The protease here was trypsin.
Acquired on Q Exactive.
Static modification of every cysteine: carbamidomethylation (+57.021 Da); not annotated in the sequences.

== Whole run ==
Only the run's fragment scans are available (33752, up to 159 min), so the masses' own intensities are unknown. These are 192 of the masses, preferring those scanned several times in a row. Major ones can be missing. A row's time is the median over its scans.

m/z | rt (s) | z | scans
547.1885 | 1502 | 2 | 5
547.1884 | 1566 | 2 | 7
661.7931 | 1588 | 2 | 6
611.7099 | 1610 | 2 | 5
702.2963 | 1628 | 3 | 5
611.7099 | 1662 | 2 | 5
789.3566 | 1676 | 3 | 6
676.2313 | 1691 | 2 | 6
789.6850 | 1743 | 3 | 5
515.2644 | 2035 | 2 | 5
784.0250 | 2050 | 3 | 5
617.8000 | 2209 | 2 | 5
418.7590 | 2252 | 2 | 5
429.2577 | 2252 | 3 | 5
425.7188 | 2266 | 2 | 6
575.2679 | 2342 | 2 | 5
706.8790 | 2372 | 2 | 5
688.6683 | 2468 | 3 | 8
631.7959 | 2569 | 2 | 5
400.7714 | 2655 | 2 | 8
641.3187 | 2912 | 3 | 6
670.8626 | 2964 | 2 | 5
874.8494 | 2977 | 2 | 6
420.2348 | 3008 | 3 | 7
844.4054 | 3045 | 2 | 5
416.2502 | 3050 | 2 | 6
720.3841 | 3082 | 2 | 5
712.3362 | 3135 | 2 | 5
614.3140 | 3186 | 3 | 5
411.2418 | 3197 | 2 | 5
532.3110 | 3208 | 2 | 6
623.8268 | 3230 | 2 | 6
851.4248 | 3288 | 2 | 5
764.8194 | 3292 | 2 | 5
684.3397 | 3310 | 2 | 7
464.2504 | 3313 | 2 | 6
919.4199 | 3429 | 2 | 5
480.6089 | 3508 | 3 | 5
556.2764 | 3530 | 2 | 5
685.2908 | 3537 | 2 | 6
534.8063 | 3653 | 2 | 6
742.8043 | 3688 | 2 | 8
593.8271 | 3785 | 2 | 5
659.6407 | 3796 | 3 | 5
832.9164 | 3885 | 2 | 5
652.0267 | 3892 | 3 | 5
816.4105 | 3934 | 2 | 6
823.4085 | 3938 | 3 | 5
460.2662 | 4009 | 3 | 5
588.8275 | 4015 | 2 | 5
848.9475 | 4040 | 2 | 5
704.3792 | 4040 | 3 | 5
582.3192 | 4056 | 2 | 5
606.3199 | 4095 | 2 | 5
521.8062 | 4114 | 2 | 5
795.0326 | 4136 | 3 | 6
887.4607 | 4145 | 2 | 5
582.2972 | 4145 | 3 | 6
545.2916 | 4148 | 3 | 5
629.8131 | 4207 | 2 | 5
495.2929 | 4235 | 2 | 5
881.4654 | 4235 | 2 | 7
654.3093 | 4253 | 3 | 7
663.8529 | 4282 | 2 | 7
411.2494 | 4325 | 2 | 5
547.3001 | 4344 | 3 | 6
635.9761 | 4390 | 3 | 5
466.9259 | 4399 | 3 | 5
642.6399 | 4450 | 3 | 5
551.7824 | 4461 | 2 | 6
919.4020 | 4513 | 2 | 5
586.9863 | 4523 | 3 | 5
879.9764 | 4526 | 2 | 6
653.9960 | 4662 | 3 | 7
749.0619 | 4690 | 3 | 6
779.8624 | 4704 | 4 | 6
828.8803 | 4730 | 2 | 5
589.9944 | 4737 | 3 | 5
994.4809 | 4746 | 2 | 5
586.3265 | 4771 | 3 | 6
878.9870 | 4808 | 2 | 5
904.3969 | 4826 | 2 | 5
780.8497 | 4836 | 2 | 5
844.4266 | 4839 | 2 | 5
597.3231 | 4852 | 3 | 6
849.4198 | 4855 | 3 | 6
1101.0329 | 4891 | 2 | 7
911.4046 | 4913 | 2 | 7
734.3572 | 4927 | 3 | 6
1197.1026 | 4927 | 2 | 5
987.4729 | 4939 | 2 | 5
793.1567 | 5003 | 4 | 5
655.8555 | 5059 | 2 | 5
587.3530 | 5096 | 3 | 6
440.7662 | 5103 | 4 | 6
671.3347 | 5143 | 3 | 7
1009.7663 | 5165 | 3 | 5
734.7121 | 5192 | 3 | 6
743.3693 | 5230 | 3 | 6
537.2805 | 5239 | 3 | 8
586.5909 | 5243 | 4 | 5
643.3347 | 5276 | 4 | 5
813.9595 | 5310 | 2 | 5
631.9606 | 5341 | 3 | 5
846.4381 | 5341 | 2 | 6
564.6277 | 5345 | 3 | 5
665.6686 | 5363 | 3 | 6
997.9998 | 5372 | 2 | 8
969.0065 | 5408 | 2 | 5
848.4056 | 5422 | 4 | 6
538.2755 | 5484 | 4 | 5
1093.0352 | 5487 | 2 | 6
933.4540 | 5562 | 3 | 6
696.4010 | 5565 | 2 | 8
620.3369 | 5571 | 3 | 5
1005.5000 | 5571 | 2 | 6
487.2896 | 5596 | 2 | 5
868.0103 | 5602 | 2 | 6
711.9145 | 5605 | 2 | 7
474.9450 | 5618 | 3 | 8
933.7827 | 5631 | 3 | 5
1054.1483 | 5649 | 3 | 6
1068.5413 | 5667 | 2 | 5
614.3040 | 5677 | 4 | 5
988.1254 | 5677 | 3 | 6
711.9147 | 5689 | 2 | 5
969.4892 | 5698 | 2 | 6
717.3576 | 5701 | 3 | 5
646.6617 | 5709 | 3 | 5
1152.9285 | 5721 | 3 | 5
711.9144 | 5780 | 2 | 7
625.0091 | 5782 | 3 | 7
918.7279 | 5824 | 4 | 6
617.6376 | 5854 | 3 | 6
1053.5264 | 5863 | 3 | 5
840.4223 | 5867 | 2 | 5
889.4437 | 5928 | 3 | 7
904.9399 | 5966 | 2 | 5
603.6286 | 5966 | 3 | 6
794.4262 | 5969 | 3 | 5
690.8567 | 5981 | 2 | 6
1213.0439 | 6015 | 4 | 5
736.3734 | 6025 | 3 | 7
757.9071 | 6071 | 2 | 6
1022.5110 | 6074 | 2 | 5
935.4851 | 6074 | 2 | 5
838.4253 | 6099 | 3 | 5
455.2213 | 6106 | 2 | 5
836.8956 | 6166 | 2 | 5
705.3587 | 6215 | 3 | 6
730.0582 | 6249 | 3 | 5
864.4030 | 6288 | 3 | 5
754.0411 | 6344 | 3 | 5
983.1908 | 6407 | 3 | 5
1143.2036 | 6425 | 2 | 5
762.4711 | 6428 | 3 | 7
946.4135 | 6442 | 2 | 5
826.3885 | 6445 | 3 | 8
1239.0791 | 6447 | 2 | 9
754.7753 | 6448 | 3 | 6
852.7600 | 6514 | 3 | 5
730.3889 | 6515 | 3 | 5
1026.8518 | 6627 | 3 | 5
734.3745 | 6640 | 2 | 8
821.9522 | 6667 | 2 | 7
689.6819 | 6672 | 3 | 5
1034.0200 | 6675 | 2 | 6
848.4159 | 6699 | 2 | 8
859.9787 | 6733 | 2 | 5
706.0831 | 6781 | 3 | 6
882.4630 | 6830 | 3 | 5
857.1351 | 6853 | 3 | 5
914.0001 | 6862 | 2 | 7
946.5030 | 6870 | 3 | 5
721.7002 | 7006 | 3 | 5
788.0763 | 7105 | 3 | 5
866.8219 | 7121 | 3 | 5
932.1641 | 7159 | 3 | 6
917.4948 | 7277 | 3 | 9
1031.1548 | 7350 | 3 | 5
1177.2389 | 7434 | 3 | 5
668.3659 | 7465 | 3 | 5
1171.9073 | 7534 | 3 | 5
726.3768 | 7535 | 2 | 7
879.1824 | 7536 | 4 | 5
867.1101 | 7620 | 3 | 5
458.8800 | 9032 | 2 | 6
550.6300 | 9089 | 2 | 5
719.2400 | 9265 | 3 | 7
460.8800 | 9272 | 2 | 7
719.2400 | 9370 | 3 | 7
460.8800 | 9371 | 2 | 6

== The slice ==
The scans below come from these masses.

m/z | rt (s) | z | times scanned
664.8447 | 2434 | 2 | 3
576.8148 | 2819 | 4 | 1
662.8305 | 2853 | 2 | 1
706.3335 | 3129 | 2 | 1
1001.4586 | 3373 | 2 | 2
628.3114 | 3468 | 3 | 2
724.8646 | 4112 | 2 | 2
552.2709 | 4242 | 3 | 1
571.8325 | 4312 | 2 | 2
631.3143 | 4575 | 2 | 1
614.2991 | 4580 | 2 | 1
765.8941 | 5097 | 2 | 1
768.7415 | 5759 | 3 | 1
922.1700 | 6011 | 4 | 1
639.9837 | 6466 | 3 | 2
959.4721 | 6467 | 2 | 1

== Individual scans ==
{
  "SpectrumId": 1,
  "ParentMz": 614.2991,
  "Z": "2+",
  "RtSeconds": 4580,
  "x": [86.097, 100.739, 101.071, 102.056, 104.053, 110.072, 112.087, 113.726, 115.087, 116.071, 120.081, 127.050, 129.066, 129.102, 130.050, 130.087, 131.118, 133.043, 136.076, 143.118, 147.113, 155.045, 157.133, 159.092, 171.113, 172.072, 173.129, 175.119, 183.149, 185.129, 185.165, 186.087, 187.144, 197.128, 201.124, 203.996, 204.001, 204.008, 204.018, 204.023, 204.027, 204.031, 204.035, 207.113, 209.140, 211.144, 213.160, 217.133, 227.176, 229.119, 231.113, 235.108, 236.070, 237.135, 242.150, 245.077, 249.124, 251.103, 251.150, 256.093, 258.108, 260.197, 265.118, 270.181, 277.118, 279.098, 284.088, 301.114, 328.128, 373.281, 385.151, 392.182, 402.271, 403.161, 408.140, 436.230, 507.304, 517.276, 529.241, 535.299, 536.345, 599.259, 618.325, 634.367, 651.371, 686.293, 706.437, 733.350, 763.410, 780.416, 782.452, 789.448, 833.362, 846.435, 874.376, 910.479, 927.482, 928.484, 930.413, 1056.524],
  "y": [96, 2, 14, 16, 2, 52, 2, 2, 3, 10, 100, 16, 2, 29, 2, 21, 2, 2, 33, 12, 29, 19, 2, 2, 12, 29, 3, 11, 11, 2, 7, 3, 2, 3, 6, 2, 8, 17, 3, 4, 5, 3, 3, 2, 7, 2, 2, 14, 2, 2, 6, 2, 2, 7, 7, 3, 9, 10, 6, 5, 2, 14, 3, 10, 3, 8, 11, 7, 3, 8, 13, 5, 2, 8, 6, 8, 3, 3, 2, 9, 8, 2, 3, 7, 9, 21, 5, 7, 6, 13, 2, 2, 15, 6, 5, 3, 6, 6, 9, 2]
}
Sequence: GNEFEDYLLK
ID confidence: 0.99
Peak labels: {"y1 +K": 147.11, "y2 +L": 260.20, "y3 +L": 373.28, "y4 +Y": 536.35, "y5 +D": 651.37, "y6 +E": 780.42, "y7 +F": 927.48, "y8 +E": 1056.52, "b2 +GN": 172.07, "b3 +E": 301.11, "y1-H2O": 129.10, "y1-NH3": 130.09, "b2-NH3": 155.05, "b3-NH3": 284.09, "int LL": 227.18, "int ED": 245.08, "int EF-CO": 249.12, "int DY-CO": 251.10, "int EF": 277.12, "int DY": 279.10, "int DYL": 392.18, "int EDY": 408.14, "L/I immonium": 86.10, "E immonium": 102.06, "F immonium": 120.08, "Y immonium": 136.08, "y7 isotope": 928.48}

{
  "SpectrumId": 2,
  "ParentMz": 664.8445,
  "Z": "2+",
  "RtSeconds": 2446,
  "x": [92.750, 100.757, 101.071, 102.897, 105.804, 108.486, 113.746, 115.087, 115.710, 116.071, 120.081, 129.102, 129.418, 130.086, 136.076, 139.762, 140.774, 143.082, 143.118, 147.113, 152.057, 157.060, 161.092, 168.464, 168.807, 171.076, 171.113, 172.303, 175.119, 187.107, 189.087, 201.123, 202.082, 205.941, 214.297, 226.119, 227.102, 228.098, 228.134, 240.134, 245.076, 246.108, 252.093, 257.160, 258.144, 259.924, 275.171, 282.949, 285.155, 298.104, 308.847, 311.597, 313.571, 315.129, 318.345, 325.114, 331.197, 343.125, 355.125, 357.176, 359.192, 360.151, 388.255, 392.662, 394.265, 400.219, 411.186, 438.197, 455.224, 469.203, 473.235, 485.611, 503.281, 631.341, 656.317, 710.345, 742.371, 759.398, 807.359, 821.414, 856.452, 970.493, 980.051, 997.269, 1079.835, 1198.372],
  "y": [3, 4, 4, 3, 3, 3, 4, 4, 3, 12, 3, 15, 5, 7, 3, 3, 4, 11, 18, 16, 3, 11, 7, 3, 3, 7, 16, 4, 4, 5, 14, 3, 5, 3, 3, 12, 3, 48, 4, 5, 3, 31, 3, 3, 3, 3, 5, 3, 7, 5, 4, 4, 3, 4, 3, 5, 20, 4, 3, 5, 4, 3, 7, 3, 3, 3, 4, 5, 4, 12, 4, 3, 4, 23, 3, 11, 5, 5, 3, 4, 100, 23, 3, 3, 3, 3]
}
Sequence: STGLNPQGADLQK
ID confidence: 0.99
Peak labels: {"y1 +K": 147.11, "y2 +Q": 275.17, "y3 +L": 388.26, "y4 +D": 503.28, "y6 +GA": 631.34, "y7 +Q": 759.40, "y8 +P": 856.45, "y9 +N": 970.49, "b2 +ST": 189.09, "b3 +G": 246.11, "b4 +L": 359.19, "b5 +N": 473.24, "y1-H2O": 129.10, "y1-NH3": 130.09, "y2-H2O": 257.16, "y2-NH3": 258.14, "y7-NH3": 742.37, "b2-H2O": 171.08, "b3-H2O": 228.10, "b5-H2O": 455.22, "a2": 161.09, "a4": 331.20, "int GL-CO": 143.12, "int GL": 171.11, "int PQ": 226.12, "int LN": 228.13, "int GLN": 285.16, "int DLQ": 357.18, "int PQGAD": 469.20, "Q immonium": 101.07}

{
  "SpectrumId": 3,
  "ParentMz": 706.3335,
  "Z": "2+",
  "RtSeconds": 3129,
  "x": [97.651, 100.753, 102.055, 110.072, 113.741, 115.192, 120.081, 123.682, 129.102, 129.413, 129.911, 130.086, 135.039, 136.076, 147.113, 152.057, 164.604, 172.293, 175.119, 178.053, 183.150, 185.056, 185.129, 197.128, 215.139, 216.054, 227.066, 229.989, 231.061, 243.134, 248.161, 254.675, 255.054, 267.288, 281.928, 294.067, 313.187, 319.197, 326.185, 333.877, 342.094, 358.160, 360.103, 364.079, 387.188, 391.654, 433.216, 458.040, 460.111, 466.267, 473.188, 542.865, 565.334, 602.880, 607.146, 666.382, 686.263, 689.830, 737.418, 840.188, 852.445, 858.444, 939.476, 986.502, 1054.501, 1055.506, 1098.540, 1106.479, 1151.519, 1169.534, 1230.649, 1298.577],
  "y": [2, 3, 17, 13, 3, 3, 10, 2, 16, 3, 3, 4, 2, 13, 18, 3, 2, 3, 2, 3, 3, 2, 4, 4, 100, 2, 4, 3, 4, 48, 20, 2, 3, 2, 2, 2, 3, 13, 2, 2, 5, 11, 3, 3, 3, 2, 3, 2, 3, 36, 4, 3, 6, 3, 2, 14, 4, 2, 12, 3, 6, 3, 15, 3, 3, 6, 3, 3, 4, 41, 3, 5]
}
Sequence: LEDDSDATVFATK
ID confidence: 0.99
Peak labels: {"y1 +K": 147.11, "y2 +T": 248.16, "y3 +A": 319.20, "y4 +F": 466.27, "y5 +V": 565.33, "y6 +T": 666.38, "y7 +A": 737.42, "y8 +D": 852.45, "y9 +S": 939.48, "y10 +D": 1054.50, "y11 +D": 1169.53, "y12 +E": 1298.58, "b2 +LE": 243.13, "b3 +D": 358.16, "b4 +D": 473.19, "y1-H2O": 129.10, "y1-NH3": 130.09, "y11-H2O": 1151.52, "a2": 215.14, "int DD": 231.06, "int EDD-H2O": 342.09, "int EDD": 360.10, "int DATV": 387.19, "E immonium": 102.06, "F immonium": 120.08}

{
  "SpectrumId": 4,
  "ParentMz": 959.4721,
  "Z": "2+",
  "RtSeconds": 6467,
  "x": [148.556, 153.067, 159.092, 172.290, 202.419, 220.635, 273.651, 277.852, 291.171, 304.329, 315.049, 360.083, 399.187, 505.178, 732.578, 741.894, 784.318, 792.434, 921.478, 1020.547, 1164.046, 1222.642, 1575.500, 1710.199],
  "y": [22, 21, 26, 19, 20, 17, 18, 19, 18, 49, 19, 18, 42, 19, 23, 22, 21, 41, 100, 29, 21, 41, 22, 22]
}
Sequence: FAGGDFTTTVEAFIAASGR
ID confidence: 0.60
Not ruled out: something unlisted (confidence 0.40)
Peak labels: {"y8": 792.43, "y9 +E": 921.48, "y10 +V": 1020.55, "y12 +TT": 1222.64}

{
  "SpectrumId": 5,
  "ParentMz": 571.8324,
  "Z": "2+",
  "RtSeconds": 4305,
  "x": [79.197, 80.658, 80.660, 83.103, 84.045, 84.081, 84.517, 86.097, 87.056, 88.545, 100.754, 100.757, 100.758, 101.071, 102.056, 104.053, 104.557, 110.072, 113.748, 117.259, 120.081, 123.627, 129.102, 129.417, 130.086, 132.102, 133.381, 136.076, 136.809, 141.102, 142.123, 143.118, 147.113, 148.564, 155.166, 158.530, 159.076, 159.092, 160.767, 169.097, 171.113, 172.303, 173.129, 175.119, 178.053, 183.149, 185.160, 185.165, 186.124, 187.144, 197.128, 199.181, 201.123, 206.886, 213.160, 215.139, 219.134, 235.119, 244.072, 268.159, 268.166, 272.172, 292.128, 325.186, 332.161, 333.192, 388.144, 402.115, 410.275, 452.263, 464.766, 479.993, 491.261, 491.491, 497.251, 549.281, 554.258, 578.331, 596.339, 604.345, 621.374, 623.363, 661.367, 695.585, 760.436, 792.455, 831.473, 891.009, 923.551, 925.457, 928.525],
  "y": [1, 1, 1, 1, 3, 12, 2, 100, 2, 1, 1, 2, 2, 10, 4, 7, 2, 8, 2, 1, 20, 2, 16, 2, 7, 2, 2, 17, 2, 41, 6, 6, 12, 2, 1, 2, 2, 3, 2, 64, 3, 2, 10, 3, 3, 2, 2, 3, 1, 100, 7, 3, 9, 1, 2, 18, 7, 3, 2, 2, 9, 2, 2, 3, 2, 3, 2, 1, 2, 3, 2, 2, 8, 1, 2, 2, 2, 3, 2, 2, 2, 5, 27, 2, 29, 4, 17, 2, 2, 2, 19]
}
Sequence: TIPAVGLGTWK
ID confidence: 0.99
Peak labels: {"y1 +K": 147.11, "y2 +W": 333.19, "y4 +GT": 491.26, "y5 +L": 604.35, "y6 +G": 661.37, "y7 +V": 760.44, "y8 +A": 831.47, "y9 +P": 928.53, "y9++": 464.77, "b2 +TI": 215.14, "y1-H2O": 129.10, "y1-NH3": 130.09, "b2-H2O": 197.13, "b9-H2O": 792.46, "a2": 187.14, "int PA-CO": 141.10, "int AV-CO": 143.12, "int GT": 159.08, "int PA": 169.10, "int AV": 171.11, "int PAV": 268.17, "int PAVG": 325.19, "K-NH3 immonium": 84.08, "L/I immonium": 86.10, "W immonium": 159.09}

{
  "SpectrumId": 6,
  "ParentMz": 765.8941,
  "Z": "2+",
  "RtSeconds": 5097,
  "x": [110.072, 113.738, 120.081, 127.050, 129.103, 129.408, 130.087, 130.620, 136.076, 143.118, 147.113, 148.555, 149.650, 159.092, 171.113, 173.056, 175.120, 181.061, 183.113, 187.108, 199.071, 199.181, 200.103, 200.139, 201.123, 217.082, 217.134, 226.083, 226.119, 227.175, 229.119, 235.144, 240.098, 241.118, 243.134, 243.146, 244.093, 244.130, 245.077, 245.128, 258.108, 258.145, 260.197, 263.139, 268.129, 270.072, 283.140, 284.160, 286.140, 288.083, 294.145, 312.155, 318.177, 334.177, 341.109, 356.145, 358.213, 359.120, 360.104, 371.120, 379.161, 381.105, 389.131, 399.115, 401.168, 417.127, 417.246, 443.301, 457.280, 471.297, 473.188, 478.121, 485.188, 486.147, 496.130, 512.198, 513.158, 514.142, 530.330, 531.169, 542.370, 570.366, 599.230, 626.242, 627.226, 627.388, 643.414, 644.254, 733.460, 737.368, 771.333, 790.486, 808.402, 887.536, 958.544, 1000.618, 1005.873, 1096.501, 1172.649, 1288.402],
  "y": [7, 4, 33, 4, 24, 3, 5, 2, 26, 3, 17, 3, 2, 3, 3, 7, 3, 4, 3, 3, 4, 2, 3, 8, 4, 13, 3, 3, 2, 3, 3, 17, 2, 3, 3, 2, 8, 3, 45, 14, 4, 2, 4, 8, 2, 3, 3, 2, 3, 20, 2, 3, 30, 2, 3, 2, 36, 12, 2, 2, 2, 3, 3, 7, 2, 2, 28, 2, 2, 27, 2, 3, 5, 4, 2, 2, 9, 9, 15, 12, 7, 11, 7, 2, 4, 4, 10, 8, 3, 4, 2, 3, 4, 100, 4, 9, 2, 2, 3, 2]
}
Sequence: GDDENIPFLLVGNK
ID confidence: 0.99
Peak labels: {"y1 +K": 147.11, "y3 +GN": 318.18, "y4 +V": 417.25, "y5 +L": 530.33, "y6 +L": 643.41, "y7 +F": 790.49, "y8 +P": 887.54, "y9 +I": 1000.62, "b2 +GD": 173.06, "b3 +D": 288.08, "b4 +E": 417.13, "b5 +N": 531.17, "b6 +I": 644.25, "y1-H2O": 129.10, "y1-NH3": 130.09, "y2-H2O": 243.15, "y2-NH3": 244.13, "b3-H2O": 270.07, "b4-H2O": 399.12, "b5-H2O": 513.16, "b5-NH3": 514.14, "b6-H2O": 626.24, "b6-NH3": 627.23, "a4": 389.13, "int LL-CO": 199.18, "int DE-CO": 217.08, "int PF-CO": 217.13, "int EN-H2O": 226.08, "int LL": 227.18, "int EN": 244.09, "int DE": 245.08, "int PF": 245.13, "int DEN-H2O": 341.11, "int IPF": 358.21, "int DEN": 359.12, "int DDE": 360.10, "int IPFL": 471.30, "int PFLLV": 570.37, "int PFLLVG": 627.39, "F immonium": 120.08}

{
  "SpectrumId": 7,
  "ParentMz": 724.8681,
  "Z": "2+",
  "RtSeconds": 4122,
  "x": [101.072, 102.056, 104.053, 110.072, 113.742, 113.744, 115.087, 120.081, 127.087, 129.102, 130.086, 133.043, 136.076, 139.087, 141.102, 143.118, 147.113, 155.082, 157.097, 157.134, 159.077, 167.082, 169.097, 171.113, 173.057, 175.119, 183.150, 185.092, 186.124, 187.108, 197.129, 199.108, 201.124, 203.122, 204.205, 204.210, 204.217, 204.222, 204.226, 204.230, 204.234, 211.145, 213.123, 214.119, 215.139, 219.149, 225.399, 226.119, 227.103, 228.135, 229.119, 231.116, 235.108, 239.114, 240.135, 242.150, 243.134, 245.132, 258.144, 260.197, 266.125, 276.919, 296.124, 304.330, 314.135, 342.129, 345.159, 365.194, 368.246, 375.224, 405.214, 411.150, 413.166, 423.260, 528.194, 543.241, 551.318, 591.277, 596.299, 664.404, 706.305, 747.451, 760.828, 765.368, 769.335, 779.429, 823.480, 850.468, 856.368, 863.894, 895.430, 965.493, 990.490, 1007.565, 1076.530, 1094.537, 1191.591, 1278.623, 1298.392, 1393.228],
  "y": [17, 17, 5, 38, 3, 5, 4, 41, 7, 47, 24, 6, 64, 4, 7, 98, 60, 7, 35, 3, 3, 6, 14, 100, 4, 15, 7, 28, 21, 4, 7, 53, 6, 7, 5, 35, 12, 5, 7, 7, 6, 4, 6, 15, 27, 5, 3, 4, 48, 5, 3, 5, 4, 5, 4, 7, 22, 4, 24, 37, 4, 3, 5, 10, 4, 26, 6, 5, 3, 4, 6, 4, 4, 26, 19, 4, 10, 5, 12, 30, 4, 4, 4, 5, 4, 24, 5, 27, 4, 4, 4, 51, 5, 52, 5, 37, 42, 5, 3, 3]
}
Sequence: GLSPEDADLQYLK
ID confidence: 0.99
Peak labels: {"y1 +K": 147.11, "y2 +L": 260.20, "y3 +Y": 423.26, "y4 +Q": 551.32, "y5 +L": 664.40, "y6 +D": 779.43, "y7 +A": 850.47, "y8 +D": 965.49, "y9 +E": 1094.54, "y10 +P": 1191.59, "y10++": 596.30, "y11 +S": 1278.62, "b2 +GL": 171.11, "b3 +S": 258.14, "y1-H2O": 129.10, "y1-NH3": 130.09, "y9-H2O": 1076.53, "b3-H2O": 240.14, "a2": 143.12, "int SP-CO": 157.10, "int SP-H2O": 167.08, "int SP": 185.09, "int PE-CO": 199.11, "int LS": 201.12, "int PE": 227.10, "int DL": 229.12, "int LQ": 242.15, "int SPE-H2O": 296.12, "int SPE": 314.14, "int PED": 342.13, "int LQY": 405.21, "int PEDA": 413.17, "int PEDAD": 528.19, "Q immonium": 101.07, "E immonium": 102.06, "Y immonium": 136.08}

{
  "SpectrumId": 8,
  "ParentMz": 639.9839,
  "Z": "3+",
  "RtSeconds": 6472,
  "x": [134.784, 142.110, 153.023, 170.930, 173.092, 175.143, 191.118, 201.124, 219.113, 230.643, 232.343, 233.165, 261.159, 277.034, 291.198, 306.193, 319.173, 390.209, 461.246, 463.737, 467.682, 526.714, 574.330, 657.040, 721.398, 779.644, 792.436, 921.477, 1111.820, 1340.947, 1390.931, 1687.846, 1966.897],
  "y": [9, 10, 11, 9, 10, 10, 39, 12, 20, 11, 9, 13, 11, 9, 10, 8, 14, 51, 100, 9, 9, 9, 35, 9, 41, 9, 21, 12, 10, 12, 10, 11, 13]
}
Sequence: FAGGDFTTTVEAFIAASGR
ID confidence: 0.90
Peak labels: {"y3 +SGR": 319.17, "y4 +A": 390.21, "y5 +A": 461.25, "y6 +I": 574.33, "y7 +F": 721.40, "y8 +A": 792.44, "y9 +E": 921.48, "b2 +FA": 219.11, "a2": 191.12, "int TV": 201.12, "int FI-CO": 233.17, "int FI": 261.16}

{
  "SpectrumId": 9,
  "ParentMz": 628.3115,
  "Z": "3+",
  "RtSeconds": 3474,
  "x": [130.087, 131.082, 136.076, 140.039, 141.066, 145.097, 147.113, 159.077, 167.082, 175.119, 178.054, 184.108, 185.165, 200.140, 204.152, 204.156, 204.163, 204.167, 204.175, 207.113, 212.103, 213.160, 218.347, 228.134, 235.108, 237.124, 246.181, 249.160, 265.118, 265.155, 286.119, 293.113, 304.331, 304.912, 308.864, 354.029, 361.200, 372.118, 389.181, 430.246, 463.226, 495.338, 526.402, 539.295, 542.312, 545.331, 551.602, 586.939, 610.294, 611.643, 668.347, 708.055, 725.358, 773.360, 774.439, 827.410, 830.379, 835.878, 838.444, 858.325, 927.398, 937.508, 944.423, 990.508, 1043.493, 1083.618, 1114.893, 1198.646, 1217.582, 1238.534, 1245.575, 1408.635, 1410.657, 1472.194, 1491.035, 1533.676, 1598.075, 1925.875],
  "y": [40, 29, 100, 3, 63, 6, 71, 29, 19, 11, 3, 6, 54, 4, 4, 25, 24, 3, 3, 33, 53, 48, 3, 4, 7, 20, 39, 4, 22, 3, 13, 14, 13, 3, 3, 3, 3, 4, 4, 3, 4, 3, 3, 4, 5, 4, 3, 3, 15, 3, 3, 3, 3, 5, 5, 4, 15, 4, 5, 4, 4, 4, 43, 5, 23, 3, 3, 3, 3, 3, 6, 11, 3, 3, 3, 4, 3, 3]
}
Sequence: GTAYEYDGPRVEEGIVK
ID confidence: 0.90
Peak labels: {"y1 +K": 147.11, "y2 +V": 246.18, "y5 +EGI": 545.33, "y10": 1083.62, "y10++": 542.31, "y11 +D": 1198.65, "y14++ +YEY": 827.41, "b2 +GT": 159.08, "y1-NH3": 130.09, "b2-H2O": 141.07, "b3-H2O": 212.10, "a2": 131.08, "int IV-CO": 185.17, "int AY-CO": 207.11, "int IV": 213.16, "int AY": 235.11, "int YE-CO": 265.12, "int YE": 293.11, "Y immonium": 136.08}

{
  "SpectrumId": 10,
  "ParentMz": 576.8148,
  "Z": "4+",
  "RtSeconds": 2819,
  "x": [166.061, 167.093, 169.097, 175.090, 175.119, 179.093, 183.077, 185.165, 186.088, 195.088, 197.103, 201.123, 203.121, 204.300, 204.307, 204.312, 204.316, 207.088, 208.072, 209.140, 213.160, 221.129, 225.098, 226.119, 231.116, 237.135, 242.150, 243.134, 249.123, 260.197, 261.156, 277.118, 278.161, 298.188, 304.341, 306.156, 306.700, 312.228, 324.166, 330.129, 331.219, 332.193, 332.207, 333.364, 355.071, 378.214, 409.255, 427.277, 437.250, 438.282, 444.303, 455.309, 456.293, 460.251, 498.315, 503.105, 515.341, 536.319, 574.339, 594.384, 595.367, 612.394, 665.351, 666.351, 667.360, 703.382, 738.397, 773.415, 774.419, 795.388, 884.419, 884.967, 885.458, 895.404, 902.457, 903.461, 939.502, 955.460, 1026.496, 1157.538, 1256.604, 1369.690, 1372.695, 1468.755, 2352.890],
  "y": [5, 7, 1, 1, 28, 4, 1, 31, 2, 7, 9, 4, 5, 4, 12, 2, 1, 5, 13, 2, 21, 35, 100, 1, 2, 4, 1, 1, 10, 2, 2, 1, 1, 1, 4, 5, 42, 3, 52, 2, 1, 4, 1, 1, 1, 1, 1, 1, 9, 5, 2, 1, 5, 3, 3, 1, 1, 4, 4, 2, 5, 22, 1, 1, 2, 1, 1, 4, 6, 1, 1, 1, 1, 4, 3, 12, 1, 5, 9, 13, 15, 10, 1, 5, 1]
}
Sequence: SHVIVMAATNRPNSVDPALRR
ID confidence: 0.99
Peak labels: {"y1 +R": 175.12, "y2 +R": 331.22, "y3 +L": 444.30, "y4 +A": 515.34, "y5 +P": 612.39, "y5++": 306.70, "y16++": 884.97, "b2 +SH": 225.10, "b3 +V": 324.17, "b4 +I": 437.25, "b5 +V": 536.32, "b6 +M": 667.36, "b7 +A": 738.40, "y3-NH3": 427.28, "y4-NH3": 498.32, "y5-NH3": 595.37, "y5-NH3++": 298.19, "b2-H2O": 207.09, "b3-H2O": 306.16, "a2": 197.10, "a4": 409.26, "int PA": 169.10, "int VI-CO": 185.17, "int VM-CO": 203.12, "int HV-CO": 209.14, "int VI": 213.16, "int VM": 231.12, "int HV": 237.14, "int VIV": 312.23, "int PALR": 438.28}
Likely interfering peptide: TFEAEIQANK/2 at m/z 575.79, with b2 249.12, y2 261.16, y3 332.19, y4 460.25, y7 773.42, y8 902.46

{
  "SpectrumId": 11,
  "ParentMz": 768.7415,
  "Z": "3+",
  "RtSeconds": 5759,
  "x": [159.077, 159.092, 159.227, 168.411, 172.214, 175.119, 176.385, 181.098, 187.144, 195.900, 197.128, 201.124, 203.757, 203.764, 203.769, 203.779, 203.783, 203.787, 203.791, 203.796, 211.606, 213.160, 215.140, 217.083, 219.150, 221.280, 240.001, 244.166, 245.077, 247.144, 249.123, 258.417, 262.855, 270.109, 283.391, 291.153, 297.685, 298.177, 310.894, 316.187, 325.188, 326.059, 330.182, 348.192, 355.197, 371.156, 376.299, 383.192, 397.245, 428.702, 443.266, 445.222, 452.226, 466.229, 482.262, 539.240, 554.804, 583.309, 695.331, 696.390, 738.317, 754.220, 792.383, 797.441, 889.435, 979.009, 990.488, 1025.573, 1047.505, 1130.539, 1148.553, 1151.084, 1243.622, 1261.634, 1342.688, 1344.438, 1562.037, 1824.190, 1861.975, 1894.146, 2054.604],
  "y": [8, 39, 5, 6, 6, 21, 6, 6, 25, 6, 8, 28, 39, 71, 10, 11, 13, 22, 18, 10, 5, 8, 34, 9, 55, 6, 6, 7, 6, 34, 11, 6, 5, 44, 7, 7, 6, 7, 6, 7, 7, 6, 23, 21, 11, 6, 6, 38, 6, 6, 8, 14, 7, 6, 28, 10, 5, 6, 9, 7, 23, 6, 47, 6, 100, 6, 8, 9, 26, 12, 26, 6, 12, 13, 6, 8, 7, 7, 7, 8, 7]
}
Sequence: FVTLTPGDLVITGTPPGVGCFR
ID confidence: 0.99
Peak labels: {"y1 +R": 175.12, "y4 +GCF": 539.24, "y6 +GV": 695.33, "y7 +P": 792.38, "y8 +P": 889.44, "y8++": 445.22, "y9 +T": 990.49, "y10 +G": 1047.51, "y11 +T": 1148.55, "y12 +I": 1261.63, "y19++": 979.01, "b2 +FV": 247.14, "b3 +T": 348.19, "y11-H2O": 1130.54, "y12-H2O": 1243.62, "y13-H2O": 1342.69, "b3-H2O": 330.18, "b4-H2O": 443.27, "b10-H2O": 1025.57, "a2": 219.15, "int PGD": 270.11, "int TLT-H2O": 298.18, "int TLT": 316.19, "int TPGD": 371.16, "int PGDL": 383.19, "int PGDLV": 482.26}

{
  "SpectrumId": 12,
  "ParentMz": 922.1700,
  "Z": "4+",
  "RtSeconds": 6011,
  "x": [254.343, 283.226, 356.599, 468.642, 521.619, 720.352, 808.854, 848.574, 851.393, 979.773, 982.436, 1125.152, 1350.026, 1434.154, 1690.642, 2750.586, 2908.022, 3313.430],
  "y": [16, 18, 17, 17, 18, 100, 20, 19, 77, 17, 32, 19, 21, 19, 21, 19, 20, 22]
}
Sequence: ELENMVRDVDADGSGHIDFNEFLVMMSQTQEK via the M+1 peak
ID confidence: 0.30
Not ruled out: ELENMVRDVDADGSGHIDFN(deam)EFLVMMSQTQEK (confidence 0.15); ELEN(deam)MVRDVDADGSGHIDFNEFLVMMSQTQEK (confidence 0.15); something unlisted (confidence 0.40)
Either deamidation, or the instrument picked a heavier isotope.
Peak labels, taking the likeliest candidate: {"y6": 720.35, "y7 +M": 851.39, "y8 +M": 982.44, "y29": 3313.43}

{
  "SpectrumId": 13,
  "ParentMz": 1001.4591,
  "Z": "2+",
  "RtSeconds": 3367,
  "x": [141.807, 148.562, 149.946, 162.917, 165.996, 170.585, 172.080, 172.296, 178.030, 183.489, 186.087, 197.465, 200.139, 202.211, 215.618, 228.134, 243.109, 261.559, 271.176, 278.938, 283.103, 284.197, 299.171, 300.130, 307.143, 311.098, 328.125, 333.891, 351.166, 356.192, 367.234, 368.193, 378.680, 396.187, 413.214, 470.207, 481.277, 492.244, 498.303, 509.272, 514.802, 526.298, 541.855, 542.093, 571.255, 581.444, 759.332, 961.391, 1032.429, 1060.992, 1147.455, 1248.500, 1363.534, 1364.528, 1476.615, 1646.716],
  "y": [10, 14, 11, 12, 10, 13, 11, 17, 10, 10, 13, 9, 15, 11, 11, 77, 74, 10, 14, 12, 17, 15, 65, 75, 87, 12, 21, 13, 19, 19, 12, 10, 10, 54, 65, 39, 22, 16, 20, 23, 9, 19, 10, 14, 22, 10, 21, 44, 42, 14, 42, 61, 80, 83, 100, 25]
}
Sequence: INQGLLDTDASDSTTYCK
ID confidence: 0.99
Peak labels: {"y2 +CK": 307.14, "y3 +Y": 470.21, "y4 +T": 571.26, "y6 +ST": 759.33, "y8 +SD": 961.39, "y9 +A": 1032.43, "y10 +D": 1147.46, "y11 +T": 1248.50, "y12 +D": 1363.53, "y13 +L": 1476.62, "y15 +GL": 1646.72, "b2 +IN": 228.13, "b3 +Q": 356.19, "b4 +G": 413.21, "b5 +L": 526.30, "b4-NH3": 396.19, "b5-NH3": 509.27, "a2": 200.14, "a5": 498.30, "int QG": 186.09, "int NQ": 243.11, "int GLL": 284.20, "int QGL": 299.17, "int NQG": 300.13, "y12 isotope": 1364.53}

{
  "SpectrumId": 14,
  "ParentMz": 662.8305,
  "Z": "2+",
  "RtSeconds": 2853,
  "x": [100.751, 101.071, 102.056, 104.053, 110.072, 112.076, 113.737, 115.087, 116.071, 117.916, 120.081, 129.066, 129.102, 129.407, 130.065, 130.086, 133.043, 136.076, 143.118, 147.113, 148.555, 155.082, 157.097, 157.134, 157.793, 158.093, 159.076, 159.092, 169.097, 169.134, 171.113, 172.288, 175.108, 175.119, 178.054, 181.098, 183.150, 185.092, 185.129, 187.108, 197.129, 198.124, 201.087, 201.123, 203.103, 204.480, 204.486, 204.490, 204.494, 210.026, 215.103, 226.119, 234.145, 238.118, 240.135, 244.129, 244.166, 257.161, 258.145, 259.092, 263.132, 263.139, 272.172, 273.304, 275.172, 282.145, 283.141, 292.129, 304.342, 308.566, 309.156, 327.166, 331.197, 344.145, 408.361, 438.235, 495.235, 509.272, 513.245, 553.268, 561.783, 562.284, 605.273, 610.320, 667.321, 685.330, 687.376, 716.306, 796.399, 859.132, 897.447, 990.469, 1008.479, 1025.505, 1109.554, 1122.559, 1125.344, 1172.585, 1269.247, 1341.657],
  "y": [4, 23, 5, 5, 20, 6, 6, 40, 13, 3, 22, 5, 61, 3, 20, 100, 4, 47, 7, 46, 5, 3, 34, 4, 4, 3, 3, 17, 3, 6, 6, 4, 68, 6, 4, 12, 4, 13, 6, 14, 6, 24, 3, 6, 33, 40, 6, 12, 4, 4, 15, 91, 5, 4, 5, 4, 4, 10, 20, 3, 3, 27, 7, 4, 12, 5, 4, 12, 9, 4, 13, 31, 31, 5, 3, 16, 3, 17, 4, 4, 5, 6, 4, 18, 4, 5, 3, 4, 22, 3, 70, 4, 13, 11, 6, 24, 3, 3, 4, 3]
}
Sequence: TTPQTWTAYQK
ID confidence: 0.99
Peak labels: {"y1 +K": 147.11, "y2 +Q": 275.17, "y3 +Y": 438.24, "y4 +A": 509.27, "y5 +T": 610.32, "y6 +W": 796.40, "y7 +T": 897.45, "y8 +Q": 1025.51, "y9 +P": 1122.56, "y9++": 561.78, "b2 +TT": 203.10, "y1-H2O": 129.10, "y1-NH3": 130.09, "y2-H2O": 257.16, "y2-NH3": 258.15, "y8-NH3": 1008.48, "y9-NH3++": 553.27, "b2-H2O": 185.09, "b3-H2O": 282.15, "a2": 175.11, "int PQ-CO": 198.12, "int PQ": 226.12, "int YQ": 292.13, "int TPQ-H2O": 309.16, "int TPQ": 327.17, "int PQTW": 513.25, "int PQTWTA": 685.33, "Q immonium": 101.07, "Y immonium": 136.08, "W immonium": 159.09, "y9++ isotope": 562.28}

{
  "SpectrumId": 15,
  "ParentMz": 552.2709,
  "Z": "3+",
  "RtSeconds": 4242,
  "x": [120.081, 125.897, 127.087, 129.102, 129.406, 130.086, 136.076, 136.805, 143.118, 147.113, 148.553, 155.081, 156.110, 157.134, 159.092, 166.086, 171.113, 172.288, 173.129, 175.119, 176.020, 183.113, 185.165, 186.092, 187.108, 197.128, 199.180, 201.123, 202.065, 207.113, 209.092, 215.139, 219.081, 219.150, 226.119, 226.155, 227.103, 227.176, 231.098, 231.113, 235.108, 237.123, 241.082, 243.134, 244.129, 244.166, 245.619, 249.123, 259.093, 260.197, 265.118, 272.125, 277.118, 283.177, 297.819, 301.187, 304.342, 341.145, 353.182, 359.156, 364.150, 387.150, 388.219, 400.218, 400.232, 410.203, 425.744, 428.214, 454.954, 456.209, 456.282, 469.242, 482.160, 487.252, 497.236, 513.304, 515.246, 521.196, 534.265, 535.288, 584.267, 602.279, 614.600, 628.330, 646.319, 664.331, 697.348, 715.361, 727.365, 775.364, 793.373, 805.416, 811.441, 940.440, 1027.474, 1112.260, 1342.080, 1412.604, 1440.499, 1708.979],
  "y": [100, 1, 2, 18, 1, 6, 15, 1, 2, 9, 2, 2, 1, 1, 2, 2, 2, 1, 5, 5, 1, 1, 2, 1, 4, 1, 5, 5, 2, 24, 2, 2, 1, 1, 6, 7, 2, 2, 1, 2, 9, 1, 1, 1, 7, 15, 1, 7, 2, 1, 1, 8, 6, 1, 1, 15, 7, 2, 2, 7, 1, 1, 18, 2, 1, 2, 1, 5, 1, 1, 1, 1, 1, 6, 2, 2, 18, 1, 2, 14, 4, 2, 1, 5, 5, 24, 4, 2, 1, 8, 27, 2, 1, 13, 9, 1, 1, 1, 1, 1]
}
Sequence: DKDGVISFEEFSGPK
ID confidence: 0.99
Peak labels: {"y1 +K": 147.11, "y2 +P": 244.17, "y3 +G": 301.19, "y4 +S": 388.22, "y5 +F": 535.29, "y6 +E": 664.33, "y7 +E": 793.37, "y8 +F": 940.44, "y9 +S": 1027.47, "b2 +DK": 244.13, "b3 +D": 359.16, "b5 +GV": 515.25, "b6 +I": 628.33, "b7 +S": 715.36, "y1-H2O": 129.10, "y1-NH3": 130.09, "y2-H2O": 226.16, "y3-H2O": 283.18, "y6-H2O": 646.32, "y7-H2O": 775.36, "b2-H2O": 226.12, "b2-NH3": 227.10, "b3-H2O": 341.15, "b5-H2O": 497.24, "b5-H2O++": 249.12, "b7-H2O": 697.35, "a5": 487.25, "int GP-CO": 127.09, "int GP": 155.08, "int IS-CO": 173.13, "int IS-H2O": 183.11, "int IS": 201.12, "int SF-CO": 207.11, "int EE-CO": 231.10, "int SF": 235.11, "int EE-H2O": 241.08, "int EE": 259.09, "int DGV": 272.13, "int FE": 277.12, "int SFE": 364.15, "int KDGV": 400.22, "F immonium": 120.08}

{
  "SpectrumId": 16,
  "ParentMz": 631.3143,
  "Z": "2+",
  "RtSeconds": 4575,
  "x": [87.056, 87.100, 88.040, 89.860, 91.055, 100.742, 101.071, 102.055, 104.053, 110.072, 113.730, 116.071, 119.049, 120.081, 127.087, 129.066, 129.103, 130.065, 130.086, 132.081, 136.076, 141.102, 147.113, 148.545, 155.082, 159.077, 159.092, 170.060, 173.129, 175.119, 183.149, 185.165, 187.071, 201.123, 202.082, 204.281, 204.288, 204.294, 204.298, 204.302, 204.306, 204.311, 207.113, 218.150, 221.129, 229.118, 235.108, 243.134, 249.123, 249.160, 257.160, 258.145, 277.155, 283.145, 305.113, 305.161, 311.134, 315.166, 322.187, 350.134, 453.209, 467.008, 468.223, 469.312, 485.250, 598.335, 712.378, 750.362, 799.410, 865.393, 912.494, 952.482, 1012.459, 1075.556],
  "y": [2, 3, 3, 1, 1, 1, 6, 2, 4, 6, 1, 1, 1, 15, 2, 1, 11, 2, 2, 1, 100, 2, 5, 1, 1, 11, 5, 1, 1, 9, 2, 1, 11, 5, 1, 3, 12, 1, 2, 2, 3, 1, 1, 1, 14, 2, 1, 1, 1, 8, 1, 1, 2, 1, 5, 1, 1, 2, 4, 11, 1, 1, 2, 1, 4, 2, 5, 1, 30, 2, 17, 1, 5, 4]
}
Sequence: DAYLSNIYFR
ID confidence: 0.99
Peak labels: {"y1 +R": 175.12, "y2 +F": 322.19, "y3 +Y": 485.25, "y4 +I": 598.34, "y5 +N": 712.38, "y6 +S": 799.41, "y7 +L": 912.49, "y8 +Y": 1075.56, "b2 +DA": 187.07, "b3 +Y": 350.13, "y2-NH3": 305.16, "y3-NH3": 468.22, "a1": 88.04, "a2": 159.08, "int LS-CO": 173.13, "int LS": 201.12, "int SN": 202.08, "int AY-CO": 207.11, "int AY": 235.11, "int YL-CO": 249.16, "int YL": 277.16, "int LSN": 315.17, "N immonium": 87.06, "F immonium": 120.08, "Y immonium": 136.08}

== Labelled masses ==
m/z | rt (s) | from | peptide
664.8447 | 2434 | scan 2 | STGLNPQGADLQK
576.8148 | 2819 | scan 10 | SHVIVMAATNRPNSVDPALRR
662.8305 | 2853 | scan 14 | TTPQTWTAYQK
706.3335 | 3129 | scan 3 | LEDDSDATVFATK
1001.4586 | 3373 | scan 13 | INQGLLDTDASDSTTYCK
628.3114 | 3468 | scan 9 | GTAYEYDGPRVEEGIVK
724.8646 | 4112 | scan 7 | GLSPEDADLQYLK
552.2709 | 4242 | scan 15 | DKDGVISFEEFSGPK
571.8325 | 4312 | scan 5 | TIPAVGLGTWK
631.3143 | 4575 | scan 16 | DAYLSNIYFR
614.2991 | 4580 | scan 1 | GNEFEDYLLK
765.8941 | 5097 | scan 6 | GDDENIPFLLVGNK
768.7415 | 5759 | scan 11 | FVTLTPGDLVITGTPPGVGCFR
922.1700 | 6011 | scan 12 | ELENMVRDVDADGSGHIDFNEFLVMMSQTQEK via the M+1 peak (only a guess)
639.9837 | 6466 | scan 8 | FAGGDFTTTVEAFIAASGR
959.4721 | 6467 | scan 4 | FAGGDFTTTVEAFIAASGR (uncertain)